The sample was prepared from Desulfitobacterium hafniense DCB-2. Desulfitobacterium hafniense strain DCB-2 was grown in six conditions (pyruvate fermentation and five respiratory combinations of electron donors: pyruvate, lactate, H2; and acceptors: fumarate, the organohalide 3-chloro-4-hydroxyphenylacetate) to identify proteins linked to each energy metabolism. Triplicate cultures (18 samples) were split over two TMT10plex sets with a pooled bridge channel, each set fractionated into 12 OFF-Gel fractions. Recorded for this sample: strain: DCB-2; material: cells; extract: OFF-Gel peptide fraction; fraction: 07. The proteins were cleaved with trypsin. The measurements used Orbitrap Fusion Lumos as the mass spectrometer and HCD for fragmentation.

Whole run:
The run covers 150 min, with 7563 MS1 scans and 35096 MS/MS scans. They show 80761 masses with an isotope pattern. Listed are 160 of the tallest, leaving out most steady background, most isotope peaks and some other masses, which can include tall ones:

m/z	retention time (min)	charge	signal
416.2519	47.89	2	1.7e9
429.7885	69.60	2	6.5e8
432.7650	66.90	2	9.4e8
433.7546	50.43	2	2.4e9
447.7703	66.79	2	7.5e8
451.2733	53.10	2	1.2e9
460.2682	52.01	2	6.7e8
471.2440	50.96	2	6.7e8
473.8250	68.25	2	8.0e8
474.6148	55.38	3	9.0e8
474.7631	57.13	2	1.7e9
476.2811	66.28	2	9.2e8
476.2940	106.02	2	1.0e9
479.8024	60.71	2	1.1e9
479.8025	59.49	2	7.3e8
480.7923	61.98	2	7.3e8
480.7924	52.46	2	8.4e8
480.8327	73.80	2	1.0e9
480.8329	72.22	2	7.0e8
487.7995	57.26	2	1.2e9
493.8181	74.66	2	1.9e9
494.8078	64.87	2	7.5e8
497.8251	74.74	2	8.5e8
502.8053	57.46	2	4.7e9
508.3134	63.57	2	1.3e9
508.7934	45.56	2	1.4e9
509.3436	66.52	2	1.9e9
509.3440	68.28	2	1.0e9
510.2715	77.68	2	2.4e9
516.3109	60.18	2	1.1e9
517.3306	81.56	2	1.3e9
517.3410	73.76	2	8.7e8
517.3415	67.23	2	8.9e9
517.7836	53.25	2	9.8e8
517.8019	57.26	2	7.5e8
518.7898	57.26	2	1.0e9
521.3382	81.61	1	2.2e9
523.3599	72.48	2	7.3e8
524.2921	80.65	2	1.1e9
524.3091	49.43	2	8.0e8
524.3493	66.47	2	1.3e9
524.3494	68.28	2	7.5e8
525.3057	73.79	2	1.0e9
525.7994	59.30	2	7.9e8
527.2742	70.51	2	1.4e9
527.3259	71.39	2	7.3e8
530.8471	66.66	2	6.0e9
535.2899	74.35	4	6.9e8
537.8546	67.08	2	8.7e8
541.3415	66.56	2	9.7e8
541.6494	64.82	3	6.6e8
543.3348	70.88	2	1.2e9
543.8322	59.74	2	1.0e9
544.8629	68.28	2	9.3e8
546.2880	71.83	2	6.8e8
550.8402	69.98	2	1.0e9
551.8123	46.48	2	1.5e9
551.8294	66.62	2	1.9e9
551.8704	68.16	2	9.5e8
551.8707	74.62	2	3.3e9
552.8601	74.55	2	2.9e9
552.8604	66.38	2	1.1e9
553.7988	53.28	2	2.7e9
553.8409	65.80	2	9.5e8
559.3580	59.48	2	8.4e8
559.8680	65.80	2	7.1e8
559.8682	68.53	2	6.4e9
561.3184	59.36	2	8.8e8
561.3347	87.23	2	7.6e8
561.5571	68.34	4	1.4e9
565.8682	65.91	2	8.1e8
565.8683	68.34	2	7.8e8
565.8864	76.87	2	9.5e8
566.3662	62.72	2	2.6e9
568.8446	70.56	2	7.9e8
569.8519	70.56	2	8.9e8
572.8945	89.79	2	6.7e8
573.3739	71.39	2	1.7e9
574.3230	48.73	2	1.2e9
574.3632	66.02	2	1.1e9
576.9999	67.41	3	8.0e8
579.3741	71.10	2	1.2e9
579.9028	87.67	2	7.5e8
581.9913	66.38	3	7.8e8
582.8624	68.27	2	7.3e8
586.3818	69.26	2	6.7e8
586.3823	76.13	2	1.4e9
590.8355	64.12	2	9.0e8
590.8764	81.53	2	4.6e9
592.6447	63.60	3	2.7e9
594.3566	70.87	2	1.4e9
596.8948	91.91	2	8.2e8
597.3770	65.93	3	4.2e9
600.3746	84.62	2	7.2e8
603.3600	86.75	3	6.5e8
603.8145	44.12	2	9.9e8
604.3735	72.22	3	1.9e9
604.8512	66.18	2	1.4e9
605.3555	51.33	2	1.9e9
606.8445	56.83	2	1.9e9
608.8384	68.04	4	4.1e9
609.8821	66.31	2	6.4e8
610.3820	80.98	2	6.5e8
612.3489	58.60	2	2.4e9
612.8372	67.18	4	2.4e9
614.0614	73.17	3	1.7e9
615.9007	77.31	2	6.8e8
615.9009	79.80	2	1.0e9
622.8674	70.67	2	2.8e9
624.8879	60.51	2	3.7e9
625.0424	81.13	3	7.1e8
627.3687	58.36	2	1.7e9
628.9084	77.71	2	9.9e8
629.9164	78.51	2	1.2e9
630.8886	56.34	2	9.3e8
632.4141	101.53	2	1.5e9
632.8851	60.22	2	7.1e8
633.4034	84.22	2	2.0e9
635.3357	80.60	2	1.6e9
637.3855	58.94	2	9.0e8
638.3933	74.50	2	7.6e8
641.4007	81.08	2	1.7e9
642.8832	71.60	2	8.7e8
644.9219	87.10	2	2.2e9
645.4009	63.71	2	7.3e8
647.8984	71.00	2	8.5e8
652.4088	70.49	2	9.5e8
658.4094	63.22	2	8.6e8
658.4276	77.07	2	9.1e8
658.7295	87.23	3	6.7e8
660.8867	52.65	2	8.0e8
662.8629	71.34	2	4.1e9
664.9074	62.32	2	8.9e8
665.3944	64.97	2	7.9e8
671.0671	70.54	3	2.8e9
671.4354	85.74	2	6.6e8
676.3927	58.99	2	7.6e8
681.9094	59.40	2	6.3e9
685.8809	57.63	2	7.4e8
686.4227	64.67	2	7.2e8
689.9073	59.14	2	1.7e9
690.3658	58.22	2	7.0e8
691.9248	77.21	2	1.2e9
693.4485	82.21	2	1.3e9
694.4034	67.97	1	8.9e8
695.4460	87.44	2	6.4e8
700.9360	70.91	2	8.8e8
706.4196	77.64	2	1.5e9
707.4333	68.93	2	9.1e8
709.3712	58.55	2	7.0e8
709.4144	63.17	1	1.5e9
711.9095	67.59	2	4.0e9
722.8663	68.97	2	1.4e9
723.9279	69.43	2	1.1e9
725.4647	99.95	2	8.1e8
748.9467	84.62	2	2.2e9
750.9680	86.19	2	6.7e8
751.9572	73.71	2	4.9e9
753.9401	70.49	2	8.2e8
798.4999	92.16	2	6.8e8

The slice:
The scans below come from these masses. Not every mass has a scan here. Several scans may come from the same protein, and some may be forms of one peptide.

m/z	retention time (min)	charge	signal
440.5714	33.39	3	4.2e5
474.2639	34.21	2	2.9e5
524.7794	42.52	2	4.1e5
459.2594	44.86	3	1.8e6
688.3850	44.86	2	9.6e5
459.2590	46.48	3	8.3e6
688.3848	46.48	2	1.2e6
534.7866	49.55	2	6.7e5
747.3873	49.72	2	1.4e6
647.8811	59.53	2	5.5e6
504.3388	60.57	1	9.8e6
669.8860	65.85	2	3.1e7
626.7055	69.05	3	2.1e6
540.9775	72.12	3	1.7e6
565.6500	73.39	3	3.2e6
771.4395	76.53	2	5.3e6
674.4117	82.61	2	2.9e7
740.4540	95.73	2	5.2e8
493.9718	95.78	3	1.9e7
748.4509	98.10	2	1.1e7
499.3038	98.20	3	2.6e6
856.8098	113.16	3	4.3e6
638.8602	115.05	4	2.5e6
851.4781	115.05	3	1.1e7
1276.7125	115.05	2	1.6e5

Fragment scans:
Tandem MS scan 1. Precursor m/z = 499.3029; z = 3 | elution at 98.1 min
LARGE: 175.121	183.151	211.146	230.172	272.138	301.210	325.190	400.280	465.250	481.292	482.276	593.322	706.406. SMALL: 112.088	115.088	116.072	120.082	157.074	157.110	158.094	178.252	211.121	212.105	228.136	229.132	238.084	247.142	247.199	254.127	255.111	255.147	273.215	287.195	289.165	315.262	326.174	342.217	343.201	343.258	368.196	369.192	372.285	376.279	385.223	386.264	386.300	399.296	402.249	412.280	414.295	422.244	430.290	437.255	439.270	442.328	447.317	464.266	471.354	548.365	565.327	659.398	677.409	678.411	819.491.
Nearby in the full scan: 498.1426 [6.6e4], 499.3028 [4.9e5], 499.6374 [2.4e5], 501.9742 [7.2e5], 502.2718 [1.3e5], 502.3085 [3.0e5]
Peptide call: [+229.1629]-ISM[+31.9898]LLETAK[+229.1629] - 90%
Source protein: Citryl-CoA lyase (Dhaf_3086, B8G048)
Interpreted peaks:
mz,ion
376.279,y1
447.317,y2
548.365,y3
677.409,y4
343.258,b1
430.290,b2
593.322,b3
706.406,b4
819.491,b5
659.398,y4-H2O
412.280,b2-H2O
315.262,a1
565.327,a3
678.411,a4
230.172,intact tag

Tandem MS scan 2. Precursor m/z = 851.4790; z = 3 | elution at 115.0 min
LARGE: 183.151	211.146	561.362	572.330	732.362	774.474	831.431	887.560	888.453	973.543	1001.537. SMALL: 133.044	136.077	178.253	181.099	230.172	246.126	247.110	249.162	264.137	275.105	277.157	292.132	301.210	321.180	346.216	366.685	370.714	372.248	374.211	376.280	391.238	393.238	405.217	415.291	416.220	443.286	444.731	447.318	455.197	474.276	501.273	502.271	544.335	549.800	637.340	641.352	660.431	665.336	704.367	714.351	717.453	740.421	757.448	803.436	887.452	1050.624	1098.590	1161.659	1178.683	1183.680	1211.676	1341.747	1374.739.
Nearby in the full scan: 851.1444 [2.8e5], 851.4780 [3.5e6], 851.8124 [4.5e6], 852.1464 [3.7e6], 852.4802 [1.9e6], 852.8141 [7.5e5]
Peptide call: [+229.1629]-AAAEC[+57.0215]VGLPLYQYLGGVNAK[+229.1629] - 99%
Source protein: Enolase 2 (eno2, Q24MW5)
Interpreted peaks:
mz,ion
376.280,y1
447.318,y2
561.362,y3
660.431,y4
717.453,y5
774.474,y6
887.560,y7
1050.624,y8
1178.683,y9
1341.747,y10
301.210,b1
372.248,b2
443.286,b3
572.330,b4
732.362,b5
831.431,b6
888.453,b7
1001.537,b8
1098.590,b9
1211.676,b10
1374.739,b11
544.335,y3-NH3
757.448,y6-NH3
1161.659,y9-NH3
714.351,b5-H2O
415.291,a3
704.367,a5
803.436,a6
973.543,a8
1183.680,a10
183.151,internal LP-CO
211.146,internal LP
249.162,internal LY-CO
264.137,internal YQ-CO
277.157,internal LY
292.132,internal YQ
374.211,internal PLY
405.217,internal LYQ
455.197,internal YQY
502.271,internal PLYQ
665.336,internal PLYQY
133.044,imm(C(cam))
136.077,imm(Y)
230.172,intact tag

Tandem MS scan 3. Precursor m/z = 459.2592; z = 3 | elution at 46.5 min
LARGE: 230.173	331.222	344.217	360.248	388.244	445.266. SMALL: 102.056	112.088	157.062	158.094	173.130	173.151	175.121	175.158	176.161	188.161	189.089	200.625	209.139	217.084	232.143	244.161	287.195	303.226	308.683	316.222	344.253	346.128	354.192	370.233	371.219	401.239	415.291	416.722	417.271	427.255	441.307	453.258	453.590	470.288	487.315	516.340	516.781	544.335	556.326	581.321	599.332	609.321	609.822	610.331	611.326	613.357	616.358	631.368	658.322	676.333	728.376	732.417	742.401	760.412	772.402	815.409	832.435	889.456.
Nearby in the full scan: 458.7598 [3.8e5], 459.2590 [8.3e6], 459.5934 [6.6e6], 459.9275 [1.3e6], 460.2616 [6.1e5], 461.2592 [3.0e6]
Peptide call: [+229.1629]-NTVSEEVGRR - 99%
Source protein: Serine--tRNA ligase (serS, B8FXX3)
Interpreted peaks:
mz,ion
175.121,y1
331.222,y2
388.244,y3
487.315,y4
244.161,y4++
616.358,y5
308.683,y5++
832.435,y7
416.722,y7++
516.781,y9++
344.217,b1
445.266,b2
544.335,b3
631.368,b4
760.412,b5
889.456,b6
158.094,y1-NH3
370.233,y3-H2O
371.219,y3-NH3
470.288,y4-NH3
599.332,y5-NH3
728.376,y6-NH3
815.409,y7-NH3
427.255,b2-H2O
613.357,b4-H2O
742.401,b5-H2O
316.222,a1
417.271,a2
516.340,a3
732.417,a5
453.258,prec-H2O+++
189.089,internal SE-CO
217.084,internal SE
346.128,internal SEE
102.056,imm(E)
112.088,imm(R-NH3)
230.173,intact tag
453.590,prec-H2O+++ iso1

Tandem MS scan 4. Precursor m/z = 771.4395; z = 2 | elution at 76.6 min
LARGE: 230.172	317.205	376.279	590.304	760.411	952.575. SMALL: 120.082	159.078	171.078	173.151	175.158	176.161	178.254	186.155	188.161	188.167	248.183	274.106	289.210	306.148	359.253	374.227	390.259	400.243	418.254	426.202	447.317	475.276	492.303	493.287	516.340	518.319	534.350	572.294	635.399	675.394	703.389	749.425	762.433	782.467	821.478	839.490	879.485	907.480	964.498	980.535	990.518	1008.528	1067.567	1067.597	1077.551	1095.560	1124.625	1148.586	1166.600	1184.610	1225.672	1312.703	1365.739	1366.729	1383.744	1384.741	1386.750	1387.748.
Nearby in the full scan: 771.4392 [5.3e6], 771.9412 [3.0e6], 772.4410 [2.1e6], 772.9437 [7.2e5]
Peptide call: [+229.1629]-STGDLGFTSAK[+229.1629] - 99%
Source protein: Serine--tRNA ligase (serS, B8FXX3)
Interpreted peaks:
mz,ion
376.279,y1
447.317,y2
534.350,y3
635.399,y4
782.467,y5
839.490,y6
952.575,y7
1067.597,y8
1124.625,y9
1225.672,y10
317.205,b1
418.254,b2
475.276,b3
590.304,b4
703.389,b5
760.411,b6
907.480,b7
1008.528,b8
1095.560,b9
1166.600,b10
359.253,y1-NH3
516.340,y3-H2O
821.478,y6-H2O
400.243,b2-H2O
572.294,b4-H2O
990.518,b8-H2O
1077.551,b9-H2O
1148.586,b10-H2O
289.210,a1
390.259,a2
675.394,a5
879.485,a7
980.535,a8
1067.567,a9
762.433,prec-H2O++
159.078,internal TG
274.106,internal TGD
306.148,internal GFT
120.082,imm(F)
230.172,intact tag

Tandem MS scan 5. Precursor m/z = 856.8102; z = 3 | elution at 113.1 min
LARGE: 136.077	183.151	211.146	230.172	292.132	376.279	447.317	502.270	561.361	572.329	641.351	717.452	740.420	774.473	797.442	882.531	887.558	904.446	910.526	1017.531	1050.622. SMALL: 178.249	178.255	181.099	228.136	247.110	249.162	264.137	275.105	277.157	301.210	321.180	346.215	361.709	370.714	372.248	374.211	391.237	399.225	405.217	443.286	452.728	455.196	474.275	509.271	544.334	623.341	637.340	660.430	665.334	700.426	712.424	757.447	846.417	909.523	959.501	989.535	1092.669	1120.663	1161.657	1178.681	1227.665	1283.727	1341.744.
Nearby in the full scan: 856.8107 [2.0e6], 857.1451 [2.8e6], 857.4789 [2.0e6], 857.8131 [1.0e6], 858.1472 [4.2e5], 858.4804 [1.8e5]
Peptide call: unassigned

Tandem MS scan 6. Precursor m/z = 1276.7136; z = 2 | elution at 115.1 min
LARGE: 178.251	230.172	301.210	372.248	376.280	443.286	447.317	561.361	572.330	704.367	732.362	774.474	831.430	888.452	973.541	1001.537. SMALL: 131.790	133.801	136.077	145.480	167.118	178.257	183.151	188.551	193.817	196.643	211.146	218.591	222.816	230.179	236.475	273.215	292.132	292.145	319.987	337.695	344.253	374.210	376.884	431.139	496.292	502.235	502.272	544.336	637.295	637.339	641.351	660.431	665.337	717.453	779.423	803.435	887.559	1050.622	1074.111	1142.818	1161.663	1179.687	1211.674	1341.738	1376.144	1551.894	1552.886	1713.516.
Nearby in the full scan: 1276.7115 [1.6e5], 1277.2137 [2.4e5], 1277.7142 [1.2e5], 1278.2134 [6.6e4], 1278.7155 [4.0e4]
The same neutral mass as scan 2, at another charge and at about the same time. Shared peaks include scan 2's y2, y3, y4, y5, y6, y7, y8 and y10.
Peptide call: [+229.1629]-AAAEC[+57.0215]VGLPLYQYLGGVNAK[+229.1629] - 99%
Source protein: Enolase 2 (eno2, Q24MW5)
Interpreted peaks:
mz,ion
376.280,y1
447.317,y2
561.361,y3
660.431,y4
717.453,y5
774.474,y6
887.559,y7
1050.622,y8
1341.738,y10
1551.894,y12
301.210,b1
372.248,b2
443.286,b3
572.330,b4
732.362,b5
831.430,b6
888.452,b7
1001.537,b8
1211.674,b10
544.336,y3-NH3
1161.663,y9-NH3
273.215,a1
344.253,a2
704.367,a5
803.435,a6
973.541,a8
183.151,internal LP-CO
211.146,internal LP
292.132,internal YQ
374.210,internal PLY
502.272,internal PLYQ
665.337,internal PLYQY
136.077,imm(Y)
230.172,intact tag

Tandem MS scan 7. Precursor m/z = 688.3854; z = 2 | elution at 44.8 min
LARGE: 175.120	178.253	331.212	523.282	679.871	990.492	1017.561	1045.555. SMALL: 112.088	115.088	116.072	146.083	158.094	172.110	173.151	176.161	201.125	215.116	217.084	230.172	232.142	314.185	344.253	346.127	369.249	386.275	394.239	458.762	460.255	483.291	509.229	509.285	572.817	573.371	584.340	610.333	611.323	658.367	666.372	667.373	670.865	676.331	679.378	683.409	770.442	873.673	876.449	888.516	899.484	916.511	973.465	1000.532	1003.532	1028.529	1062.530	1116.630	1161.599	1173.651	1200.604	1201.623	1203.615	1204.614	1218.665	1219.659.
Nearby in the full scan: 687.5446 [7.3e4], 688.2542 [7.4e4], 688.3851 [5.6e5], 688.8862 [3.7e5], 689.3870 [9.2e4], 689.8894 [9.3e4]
Peptide call: [+229.1629]-RNTVSEEVGR - 99%
Source protein: Serine--tRNA ligase (serS, B8FXX3)
Interpreted peaks:
mz,ion
175.120,y1
232.142,y2
331.212,y3
460.255,y4
676.331,y6
876.449,y8
990.492,y9
386.275,b1
394.239,b5++
916.511,b6
458.762,b6++
1045.555,b7
523.282,b7++
572.817,b8++
158.094,y1-NH3
215.116,y2-NH3
314.185,y3-NH3
973.465,y9-NH3
483.291,b2-NH3
584.340,b3-NH3
683.409,b4-NH3
770.442,b5-NH3
899.484,b6-NH3
1028.529,b7-NH3
573.371,a3
888.516,a6
1017.561,a7
679.378,prec-H2O++
679.871,prec-NH3++
201.125,internal TV
217.084,internal SE
346.127,internal SEE
112.088,imm(R-NH3)
230.172,intact tag

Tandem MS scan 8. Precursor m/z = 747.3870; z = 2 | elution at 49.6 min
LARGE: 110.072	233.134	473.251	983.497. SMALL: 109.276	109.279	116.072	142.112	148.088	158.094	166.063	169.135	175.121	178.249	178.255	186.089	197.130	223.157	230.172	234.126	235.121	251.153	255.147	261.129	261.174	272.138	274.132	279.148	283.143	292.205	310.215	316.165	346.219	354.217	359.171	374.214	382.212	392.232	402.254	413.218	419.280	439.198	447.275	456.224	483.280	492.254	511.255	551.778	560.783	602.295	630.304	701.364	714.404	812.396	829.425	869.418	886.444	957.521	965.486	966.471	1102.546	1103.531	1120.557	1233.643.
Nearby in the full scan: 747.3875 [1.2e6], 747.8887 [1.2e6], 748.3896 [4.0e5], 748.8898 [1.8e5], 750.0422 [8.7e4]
Peptide call: M[+15.9949]IIHPGQVEPSNR - 99%
Source protein: Citryl-CoA lyase (Dhaf_3086, B8G048)
Interpreted peaks:
mz,ion
175.121,y1
473.251,y4
602.295,y5
701.364,y6
829.425,y7
886.444,y8
983.497,y9
492.254,y9++
1120.557,y10
560.783,y10++
1233.643,y11
261.129,b2
374.214,b3
158.094,y1-NH3
272.138,y2-NH3
359.171,y3-NH3
456.224,y4-NH3
812.396,y7-NH3
869.418,y8-NH3
965.486,y9-H2O
966.471,y9-NH3
1102.546,y10-H2O
1103.531,y10-NH3
551.778,y10-H2O++
197.130,b2-CH4SO
310.215,b3-CH4SO
447.275,b4-CH4SO
957.521,b9-CH4SO
233.134,a2
346.219,a3
186.089,internal GQ
223.157,internal IH-CO
235.121,internal HP
251.153,internal IH
283.143,internal PGQ
382.212,internal PGQV
511.255,internal PGQVE
110.072,imm(H)

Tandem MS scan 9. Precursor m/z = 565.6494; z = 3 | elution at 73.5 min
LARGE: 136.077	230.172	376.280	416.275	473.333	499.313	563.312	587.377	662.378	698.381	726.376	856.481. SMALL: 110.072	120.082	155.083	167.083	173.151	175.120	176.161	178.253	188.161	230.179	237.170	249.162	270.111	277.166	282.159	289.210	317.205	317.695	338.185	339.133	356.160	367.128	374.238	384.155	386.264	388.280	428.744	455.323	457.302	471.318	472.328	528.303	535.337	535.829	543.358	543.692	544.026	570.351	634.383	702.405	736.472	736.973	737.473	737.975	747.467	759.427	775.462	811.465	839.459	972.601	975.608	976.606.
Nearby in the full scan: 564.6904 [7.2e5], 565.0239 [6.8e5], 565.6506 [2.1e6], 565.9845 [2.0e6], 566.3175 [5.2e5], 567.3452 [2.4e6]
Peptide call: [+229.1629]-SVM[+15.9949]YIPGN[+0.9840]NPK[+229.1629] - 98%
Source protein: Citryl-CoA lyase (Dhaf_3086, B8G048)
Interpreted peaks:
mz,ion
376.280,y1
473.333,y2
237.170,y2++
587.377,y3
702.405,y4
759.427,y5
856.481,y6
428.744,y6++
317.205,b1
416.275,b2
563.312,b3
726.376,b4
839.459,b5
455.323,y2-H2O
570.351,y3-NH3
499.313,b3-CH4SO
662.378,b4-CH4SO
775.462,b5-CH4SO
289.210,a1
388.280,a2
698.381,a4
811.465,a5
155.083,internal PG
270.111,internal PGN[+0.9840]
384.155,internal PGN[+0.9840]N
136.077,imm(Y)
230.172,intact tag

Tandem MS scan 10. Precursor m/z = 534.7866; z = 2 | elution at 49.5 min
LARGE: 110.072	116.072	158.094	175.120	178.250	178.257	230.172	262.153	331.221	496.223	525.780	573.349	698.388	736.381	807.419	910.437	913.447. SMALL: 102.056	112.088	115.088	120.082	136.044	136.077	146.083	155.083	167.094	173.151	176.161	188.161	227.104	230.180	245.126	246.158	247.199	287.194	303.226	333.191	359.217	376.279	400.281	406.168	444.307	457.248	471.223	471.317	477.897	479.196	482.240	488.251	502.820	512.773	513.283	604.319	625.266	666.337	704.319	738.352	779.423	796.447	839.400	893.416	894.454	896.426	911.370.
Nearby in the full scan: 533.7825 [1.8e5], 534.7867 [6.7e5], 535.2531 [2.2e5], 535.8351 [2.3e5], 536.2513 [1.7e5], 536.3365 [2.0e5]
Peptide call: [+229.1629]-TIEM[+31.9898]ASR - 90%
Source protein: Altronate dehydratase (Dhaf_4418, B8FVM1)
Interpreted peaks:
mz,ion
175.120,y1
262.153,y2
333.191,y3
496.223,y4
625.266,y5
738.352,y6
331.221,b1
444.307,b2
573.349,b3
736.381,b4
807.419,b5
894.454,b6
158.094,y1-NH3
245.126,y2-NH3
479.196,y4-NH3
303.226,a1
779.423,a5
525.780,prec-H2O++
406.168,internal IEM[+31.9898]
102.056,imm(E)
112.088,imm(R-NH3)
230.172,intact tag

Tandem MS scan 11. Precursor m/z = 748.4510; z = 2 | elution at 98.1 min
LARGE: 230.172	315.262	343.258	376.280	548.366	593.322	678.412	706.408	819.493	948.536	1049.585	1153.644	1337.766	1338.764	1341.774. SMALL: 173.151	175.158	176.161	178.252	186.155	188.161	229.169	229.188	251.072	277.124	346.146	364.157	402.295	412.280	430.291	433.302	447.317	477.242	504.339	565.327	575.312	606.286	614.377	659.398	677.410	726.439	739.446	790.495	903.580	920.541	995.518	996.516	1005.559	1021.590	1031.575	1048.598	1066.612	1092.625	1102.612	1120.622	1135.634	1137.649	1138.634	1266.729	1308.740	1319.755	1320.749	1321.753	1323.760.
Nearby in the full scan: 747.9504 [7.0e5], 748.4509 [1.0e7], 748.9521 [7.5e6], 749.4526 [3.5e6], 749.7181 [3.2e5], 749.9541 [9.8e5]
Same neutral mass as scan 1, in a different charge state and at about the same time. Shared peaks include that scan's b2, b3, b4, b5, y1, y2, y3 and y4.
Peptide call: [+229.1629]-ISM[+31.9898]LLETAK[+229.1629] - 90%
Source protein: Citryl-CoA lyase (Dhaf_3086, B8G048)
Interpreted peaks:
mz,ion
376.280,y1
447.317,y2
548.366,y3
677.410,y4
790.495,y5
903.580,y6
1066.612,y7
1153.644,y8
343.258,b1
430.291,b2
593.322,b3
706.408,b4
819.493,b5
948.536,b6
1049.585,b7
1120.622,b8
659.398,y4-H2O
1048.598,y7-H2O
1135.634,y8-H2O
412.280,b2-H2O
575.312,b3-H2O
1031.575,b7-H2O
1102.612,b8-H2O
315.262,a1
402.295,a2
565.327,a3
678.412,a4
920.541,a6
1021.590,a7
1092.625,a8
739.446,prec-H2O++
251.072,internal SM[+31.9898]
277.124,internal M[+31.9898]L
346.146,internal SM[+31.9898]L-H2O
364.157,internal SM[+31.9898]L
477.242,internal SM[+31.9898]LL
230.172,intact tag

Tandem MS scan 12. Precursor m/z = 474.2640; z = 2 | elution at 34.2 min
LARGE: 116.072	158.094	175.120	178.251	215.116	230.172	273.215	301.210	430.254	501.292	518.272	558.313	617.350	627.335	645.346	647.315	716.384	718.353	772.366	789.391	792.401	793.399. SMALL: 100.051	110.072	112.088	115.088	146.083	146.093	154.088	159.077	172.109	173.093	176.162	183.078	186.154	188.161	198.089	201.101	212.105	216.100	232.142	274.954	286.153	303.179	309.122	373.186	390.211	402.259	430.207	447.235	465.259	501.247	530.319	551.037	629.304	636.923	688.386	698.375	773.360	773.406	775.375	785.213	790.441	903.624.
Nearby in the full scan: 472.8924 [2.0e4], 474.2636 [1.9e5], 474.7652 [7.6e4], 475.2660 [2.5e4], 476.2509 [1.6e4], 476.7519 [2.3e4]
Peptide call: [+229.1629]-AEAGSAGR - 99%
Source protein: Serine--tRNA ligase (serS, B8FXX3)
Interpreted peaks:
mz,ion
175.120,y1
232.142,y2
303.179,y3
390.211,y4
447.235,y5
518.272,y6
647.315,y7
301.210,b1
430.254,b2
501.292,b3
558.313,b4
645.346,b5
716.384,b6
773.406,b7
158.094,y1-NH3
215.116,y2-NH3
286.153,y3-NH3
373.186,y4-NH3
430.207,y5-NH3
501.247,y6-NH3
629.304,y7-H2O
627.335,b5-H2O
698.375,b6-H2O
273.215,a1
402.259,a2
530.319,a4
617.350,a5
688.386,a6
465.259,prec-H2O++
159.077,internal SA
198.089,internal AGS-H2O
216.100,internal AGS
112.088,imm(R-NH3)
230.172,intact tag

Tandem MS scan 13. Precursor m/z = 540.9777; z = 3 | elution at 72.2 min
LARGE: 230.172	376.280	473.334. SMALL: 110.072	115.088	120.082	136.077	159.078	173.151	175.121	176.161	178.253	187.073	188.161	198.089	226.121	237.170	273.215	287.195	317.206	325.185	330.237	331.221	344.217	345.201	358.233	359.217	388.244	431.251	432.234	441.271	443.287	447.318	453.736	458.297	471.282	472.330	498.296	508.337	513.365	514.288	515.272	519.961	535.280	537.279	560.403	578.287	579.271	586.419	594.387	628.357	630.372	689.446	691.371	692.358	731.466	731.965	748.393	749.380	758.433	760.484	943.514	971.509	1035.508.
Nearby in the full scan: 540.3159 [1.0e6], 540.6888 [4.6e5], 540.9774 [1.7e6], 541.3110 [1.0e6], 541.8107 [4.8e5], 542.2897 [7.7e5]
Peptide call: [+229.1629]-NSM[+15.9949]IGTGQ[+0.9840]LPK[+229.1629] - 85%; or [+229.1629]-N[+0.9840]SM[+15.9949]IGTGQLPK[+229.1629] - 15%
Source protein: Serine--tRNA ligase (serS, B8FXX3)
Interpreted peaks for the leading candidate:
mz,ion
376.280,y1
473.334,y2
237.170,y2++
586.419,y3
358.233,y4++
344.217,b1
431.251,b2
578.287,b3
691.371,b4
748.393,b5
1035.508,b8
514.288,b3-CH4SO
971.509,b8-CH4SO
159.078,internal GT
187.073,internal GQ[+0.9840]
230.172,intact tag

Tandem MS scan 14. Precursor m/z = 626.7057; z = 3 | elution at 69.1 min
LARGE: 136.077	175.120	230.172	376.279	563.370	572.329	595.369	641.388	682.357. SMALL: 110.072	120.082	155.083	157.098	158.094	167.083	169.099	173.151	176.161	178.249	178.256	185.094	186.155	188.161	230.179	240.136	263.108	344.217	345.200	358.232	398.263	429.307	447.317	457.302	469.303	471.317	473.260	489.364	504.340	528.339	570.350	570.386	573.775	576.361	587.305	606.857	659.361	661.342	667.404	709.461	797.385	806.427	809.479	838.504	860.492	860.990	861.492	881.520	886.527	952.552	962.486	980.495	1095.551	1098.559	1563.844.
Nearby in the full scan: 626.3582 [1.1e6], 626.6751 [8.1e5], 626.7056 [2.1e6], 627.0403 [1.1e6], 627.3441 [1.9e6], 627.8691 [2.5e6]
Peptide call: [+229.1629]-QIVRENLEYGAK[+229.1629] - 99%
Source protein: Citryl-CoA lyase (Dhaf_3086, B8G048)
Interpreted peaks:
mz,ion
376.279,y1
447.317,y2
504.340,y3
667.404,y4
358.232,b1
471.317,b2
570.386,b3
429.307,y2-H2O
709.461,b4-NH3
838.504,b5-NH3
952.552,b6-NH3
136.077,imm(Y)
230.172,intact tag

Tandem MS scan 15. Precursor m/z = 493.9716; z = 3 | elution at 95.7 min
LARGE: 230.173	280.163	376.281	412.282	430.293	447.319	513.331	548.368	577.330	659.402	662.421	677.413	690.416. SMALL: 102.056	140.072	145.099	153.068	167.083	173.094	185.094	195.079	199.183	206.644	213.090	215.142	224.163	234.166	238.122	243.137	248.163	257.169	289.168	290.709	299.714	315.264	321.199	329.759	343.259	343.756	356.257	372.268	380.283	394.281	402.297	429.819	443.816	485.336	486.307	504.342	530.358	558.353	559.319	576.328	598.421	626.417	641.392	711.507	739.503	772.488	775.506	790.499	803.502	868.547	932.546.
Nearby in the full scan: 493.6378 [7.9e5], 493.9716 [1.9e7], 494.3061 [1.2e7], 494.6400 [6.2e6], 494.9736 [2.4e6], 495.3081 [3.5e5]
Relative to scan 1, this peptide measures about 15.99 Da lighter. Shared peaks include that scan's b1, b2, y1, y2, y3 and y4. Moved by the same mass: that scan's b3 to 577.330, b4 to 690.416, b5 to 803.502.
Peptide call: [+229.1629]-ISM[+15.9949]LLETAK[+229.1629] - 99%
Source protein: Citryl-CoA lyase (Dhaf_3086, B8G048)
Interpreted peaks:
mz,ion
376.281,y1
447.319,y2
224.163,y2++
548.368,y3
677.413,y4
790.499,y5
343.259,b1
430.293,b2
577.330,b3
690.416,b4
803.502,b5
932.546,b6
530.358,y3-H2O
659.402,y4-H2O
772.488,y5-H2O
412.282,b2-H2O
513.331,b3-CH4SO
559.319,b3-H2O
626.417,b4-CH4SO
739.503,b5-CH4SO
868.547,b6-CH4SO
315.264,a1
402.297,a2
662.421,a4
775.506,a5
145.099,internal TA-CO
173.094,internal TA
215.142,internal LE-CO
243.137,internal LE
102.056,imm(E)
230.173,intact tag

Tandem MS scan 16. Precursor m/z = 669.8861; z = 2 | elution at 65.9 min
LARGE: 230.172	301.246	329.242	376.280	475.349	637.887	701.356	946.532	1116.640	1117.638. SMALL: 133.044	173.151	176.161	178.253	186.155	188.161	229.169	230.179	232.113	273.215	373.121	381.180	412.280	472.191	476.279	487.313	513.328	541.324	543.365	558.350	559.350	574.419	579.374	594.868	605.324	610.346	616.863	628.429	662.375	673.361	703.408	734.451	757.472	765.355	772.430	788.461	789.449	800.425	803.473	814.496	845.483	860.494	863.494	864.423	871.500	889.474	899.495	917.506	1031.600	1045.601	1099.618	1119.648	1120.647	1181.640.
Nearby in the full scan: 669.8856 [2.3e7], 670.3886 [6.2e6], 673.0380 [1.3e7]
Peptide call: [+229.1629]-VM[+15.9949]EC[+57.0215]VVK[+229.1629] - 99%
Source protein: Altronate dehydratase (Dhaf_4418, B8FVM1)
Interpreted peaks:
mz,ion
376.280,y1
475.349,y2
574.419,y3
734.451,y4
863.494,y5
329.242,b1
476.279,b2
605.324,b3
765.355,b4
864.423,b5
845.483,y5-H2O
946.532,y6-CH4SO
412.280,b2-CH4SO
541.324,b3-CH4SO
701.356,b4-CH4SO
800.425,b5-CH4SO
899.495,b6-CH4SO
301.246,a1
637.887,prec-CH4SO++
133.044,imm(C(cam))
230.172,intact tag

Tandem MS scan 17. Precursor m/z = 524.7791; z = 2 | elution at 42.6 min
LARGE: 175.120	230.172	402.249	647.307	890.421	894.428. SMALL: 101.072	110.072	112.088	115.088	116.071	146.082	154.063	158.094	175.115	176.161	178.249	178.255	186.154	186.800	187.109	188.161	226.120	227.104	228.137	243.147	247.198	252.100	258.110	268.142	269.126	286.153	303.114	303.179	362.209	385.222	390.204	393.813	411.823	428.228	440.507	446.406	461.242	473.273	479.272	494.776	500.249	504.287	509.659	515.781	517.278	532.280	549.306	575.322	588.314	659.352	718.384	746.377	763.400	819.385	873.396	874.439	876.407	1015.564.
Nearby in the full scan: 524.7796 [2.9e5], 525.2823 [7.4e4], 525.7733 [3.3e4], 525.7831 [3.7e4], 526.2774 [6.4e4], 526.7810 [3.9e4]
Peptide call: [+229.1629]-C[+57.0215]AADVQR - 99%
Source protein: Citryl-CoA lyase (Dhaf_3086, B8G048)
Interpreted peaks:
mz,ion
175.120,y1
303.179,y2
402.249,y3
517.278,y4
588.314,y5
659.352,y6
390.204,b1
461.242,b2
532.280,b3
647.307,b4
746.377,b5
874.439,b6
158.094,y1-NH3
286.153,y2-NH3
385.222,y3-NH3
500.249,y4-NH3
362.209,a1
504.287,a3
718.384,a5
228.137,internal VQ
258.110,internal AAD
101.072,imm(Q)
112.088,imm(R-NH3)
230.172,intact tag

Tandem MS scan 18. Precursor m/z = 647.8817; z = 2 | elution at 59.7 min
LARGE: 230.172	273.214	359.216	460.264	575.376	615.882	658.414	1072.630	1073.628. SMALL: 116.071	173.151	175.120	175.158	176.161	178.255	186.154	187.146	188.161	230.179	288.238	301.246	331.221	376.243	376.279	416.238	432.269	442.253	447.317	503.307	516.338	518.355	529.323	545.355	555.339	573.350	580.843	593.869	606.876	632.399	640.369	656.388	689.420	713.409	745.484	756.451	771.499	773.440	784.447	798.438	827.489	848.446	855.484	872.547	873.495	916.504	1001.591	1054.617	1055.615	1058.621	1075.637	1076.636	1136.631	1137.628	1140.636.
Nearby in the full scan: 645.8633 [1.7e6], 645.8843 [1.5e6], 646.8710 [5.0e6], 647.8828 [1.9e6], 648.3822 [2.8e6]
Peptide call: [+229.1629]-ETLM[+15.9949]GAAK[+229.1629] - 99%
Source protein: Pyrroline-5-carboxylate reductase (proC, B8FUB4)
Interpreted peaks:
mz,ion
376.279,y1
447.317,y2
518.355,y3
575.376,y4
359.216,b1
460.264,b2
573.350,b3
848.446,b6
658.414,y5-CH4SO
771.499,y6-CH4SO
872.547,y7-CH4SO
442.253,b2-H2O
555.339,b3-H2O
656.388,b4-CH4SO
713.409,b5-CH4SO
784.447,b6-CH4SO
855.484,b7-CH4SO
331.221,a1
432.269,a2
545.355,a3
615.882,prec-CH4SO++
230.172,intact tag

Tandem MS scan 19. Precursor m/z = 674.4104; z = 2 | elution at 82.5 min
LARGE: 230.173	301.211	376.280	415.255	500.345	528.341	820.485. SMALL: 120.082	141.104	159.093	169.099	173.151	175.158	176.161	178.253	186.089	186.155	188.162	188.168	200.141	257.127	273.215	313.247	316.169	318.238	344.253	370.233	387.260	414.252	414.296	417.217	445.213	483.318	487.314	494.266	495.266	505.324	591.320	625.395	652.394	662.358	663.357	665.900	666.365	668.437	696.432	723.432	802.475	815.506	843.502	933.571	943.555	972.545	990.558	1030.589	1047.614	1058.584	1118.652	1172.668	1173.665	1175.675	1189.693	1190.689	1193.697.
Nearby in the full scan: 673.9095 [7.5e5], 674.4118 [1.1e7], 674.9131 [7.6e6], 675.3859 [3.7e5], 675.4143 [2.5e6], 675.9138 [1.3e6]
Peptide call: [+229.1629]-ANIPAFEK[+229.1629] - 99%
Source protein: Citryl-CoA lyase (Dhaf_3086, B8G048)
Interpreted peaks:
mz,ion
376.280,y1
505.324,y2
652.394,y3
723.432,y4
820.485,y5
933.571,y6
1047.614,y7
301.211,b1
415.255,b2
528.341,b3
625.395,b4
696.432,b5
843.502,b6
972.545,b7
487.314,y2-H2O
802.475,y5-H2O
1030.589,y7-NH3
273.215,a1
387.260,a2
500.345,a3
668.437,a5
815.506,a6
665.900,prec-NH3++
141.104,internal PA-CO
169.099,internal PA
316.169,internal PAF
445.213,internal PAFE
120.082,imm(F)
230.173,intact tag

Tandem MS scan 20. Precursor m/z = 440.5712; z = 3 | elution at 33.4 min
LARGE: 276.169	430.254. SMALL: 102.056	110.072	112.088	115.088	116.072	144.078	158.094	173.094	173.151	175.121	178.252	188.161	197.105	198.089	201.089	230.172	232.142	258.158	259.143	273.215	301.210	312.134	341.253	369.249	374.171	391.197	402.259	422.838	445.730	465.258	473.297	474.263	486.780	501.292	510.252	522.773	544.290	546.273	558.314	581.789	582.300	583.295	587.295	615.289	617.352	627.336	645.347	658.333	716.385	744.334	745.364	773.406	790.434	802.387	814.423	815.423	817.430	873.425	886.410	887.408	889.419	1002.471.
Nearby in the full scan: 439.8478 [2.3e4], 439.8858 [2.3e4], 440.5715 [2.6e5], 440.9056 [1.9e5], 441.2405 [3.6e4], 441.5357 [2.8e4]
Against scan 12, this peptide measures about 372.18 Da heavier. Recurring here: that scan's b1, b2, b3, b4, b5, b6, b7 and y1.
Peptide call: [+229.1629]-AEAGSAGRDTR - 99%
Source protein: Serine--tRNA ligase (serS, B8FXX3)
Interpreted peaks:
mz,ion
175.121,y1
276.169,y2
391.197,y3
445.730,y9++
510.252,y10++
301.210,b1
430.254,b2
501.292,b3
558.314,b4
645.347,b5
716.385,b6
773.406,b7
465.258,b8++
522.773,b9++
158.094,y1-NH3
258.158,y2-H2O
259.143,y2-NH3
374.171,y3-NH3
587.295,y5-NH3
658.333,y6-NH3
745.364,y7-NH3
802.387,y8-NH3
873.425,y9-NH3
1002.471,y10-NH3
627.336,b5-H2O
273.215,a1
402.259,a2
473.297,a3
617.352,a5
173.094,internal EA-CO
201.089,internal EA
102.056,imm(E)
112.088,imm(R-NH3)
230.172,intact tag

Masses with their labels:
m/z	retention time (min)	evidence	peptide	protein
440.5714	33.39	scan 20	[+229.1629]-AEAGSAGRDTR	serS
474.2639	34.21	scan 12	[+229.1629]-AEAGSAGR	serS
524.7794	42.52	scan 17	[+229.1629]-C[+57.0215]AADVQR	Citryl-CoA lyase (B8G048)
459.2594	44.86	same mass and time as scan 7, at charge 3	[+229.1629]-RNTVSEEVGR	serS
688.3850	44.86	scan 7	[+229.1629]-RNTVSEEVGR	serS
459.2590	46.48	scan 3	[+229.1629]-NTVSEEVGRR	serS
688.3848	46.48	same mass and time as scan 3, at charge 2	[+229.1629]-NTVSEEVGRR	serS
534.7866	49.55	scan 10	[+229.1629]-TIEM[+31.9898]ASR	Altronate dehydratase (B8FVM1)
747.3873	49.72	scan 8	M[+15.9949]IIHPGQVEPSNR	Citryl-CoA lyase (B8G048)
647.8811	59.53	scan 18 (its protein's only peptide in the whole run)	[+229.1629]-ETLM[+15.9949]GAAK[+229.1629]	proC (rests on one peptide)
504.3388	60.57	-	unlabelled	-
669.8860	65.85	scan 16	[+229.1629]-VM[+15.9949]EC[+57.0215]VVK[+229.1629]	Altronate dehydratase (B8FVM1)
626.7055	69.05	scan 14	[+229.1629]-QIVRENLEYGAK[+229.1629]	Citryl-CoA lyase (B8G048)
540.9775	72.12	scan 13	[+229.1629]-NSM[+15.9949]IGTGQ[+0.9840]LPK[+229.1629] (site uncertain)	serS
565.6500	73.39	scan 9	[+229.1629]-SVM[+15.9949]YIPGN[+0.9840]NPK[+229.1629]	Citryl-CoA lyase (B8G048)
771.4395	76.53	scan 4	[+229.1629]-STGDLGFTSAK[+229.1629]	serS
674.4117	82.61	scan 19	[+229.1629]-ANIPAFEK[+229.1629]	Citryl-CoA lyase (B8G048)
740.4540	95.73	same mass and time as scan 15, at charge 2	[+229.1629]-ISM[+15.9949]LLETAK[+229.1629]	Citryl-CoA lyase (B8G048)
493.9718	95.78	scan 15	[+229.1629]-ISM[+15.9949]LLETAK[+229.1629]	Citryl-CoA lyase (B8G048)
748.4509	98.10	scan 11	[+229.1629]-ISM[+31.9898]LLETAK[+229.1629]	Citryl-CoA lyase (B8G048)
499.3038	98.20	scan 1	[+229.1629]-ISM[+31.9898]LLETAK[+229.1629]	Citryl-CoA lyase (B8G048)
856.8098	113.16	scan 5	unlabelled	-
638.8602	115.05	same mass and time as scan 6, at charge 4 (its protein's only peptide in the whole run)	[+229.1629]-AAAEC[+57.0215]VGLPLYQYLGGVNAK[+229.1629]	eno2 (rests on one peptide)
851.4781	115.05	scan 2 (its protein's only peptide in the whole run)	[+229.1629]-AAAEC[+57.0215]VGLPLYQYLGGVNAK[+229.1629]	eno2 (rests on one peptide)
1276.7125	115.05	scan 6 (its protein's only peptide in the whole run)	[+229.1629]-AAAEC[+57.0215]VGLPLYQYLGGVNAK[+229.1629]	eno2 (rests on one peptide)

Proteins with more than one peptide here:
- Scans 1, 8, 9, 11, 14, 15, 17 and 19: 6 peptides of Citryl-CoA lyase (Dhaf_3086, B8G048). These scans cover residues 6-16, 47-58, 97-103, 124-132, 199-206 and 220-232 of its 295 residues.
- Scans 3, 4, 7, 12, 13 and 20: 6 peptides of Serine--tRNA ligase (serS, B8FXX3). These scans cover residues 51-61, 201-211, 261-271 and 321-331 of its 421 residues.
- Scans 10 and 16: 2 peptides of Altronate dehydratase (Dhaf_4418, B8FVM1). These scans cover residues 116-122 and 352-358 of its 384 residues.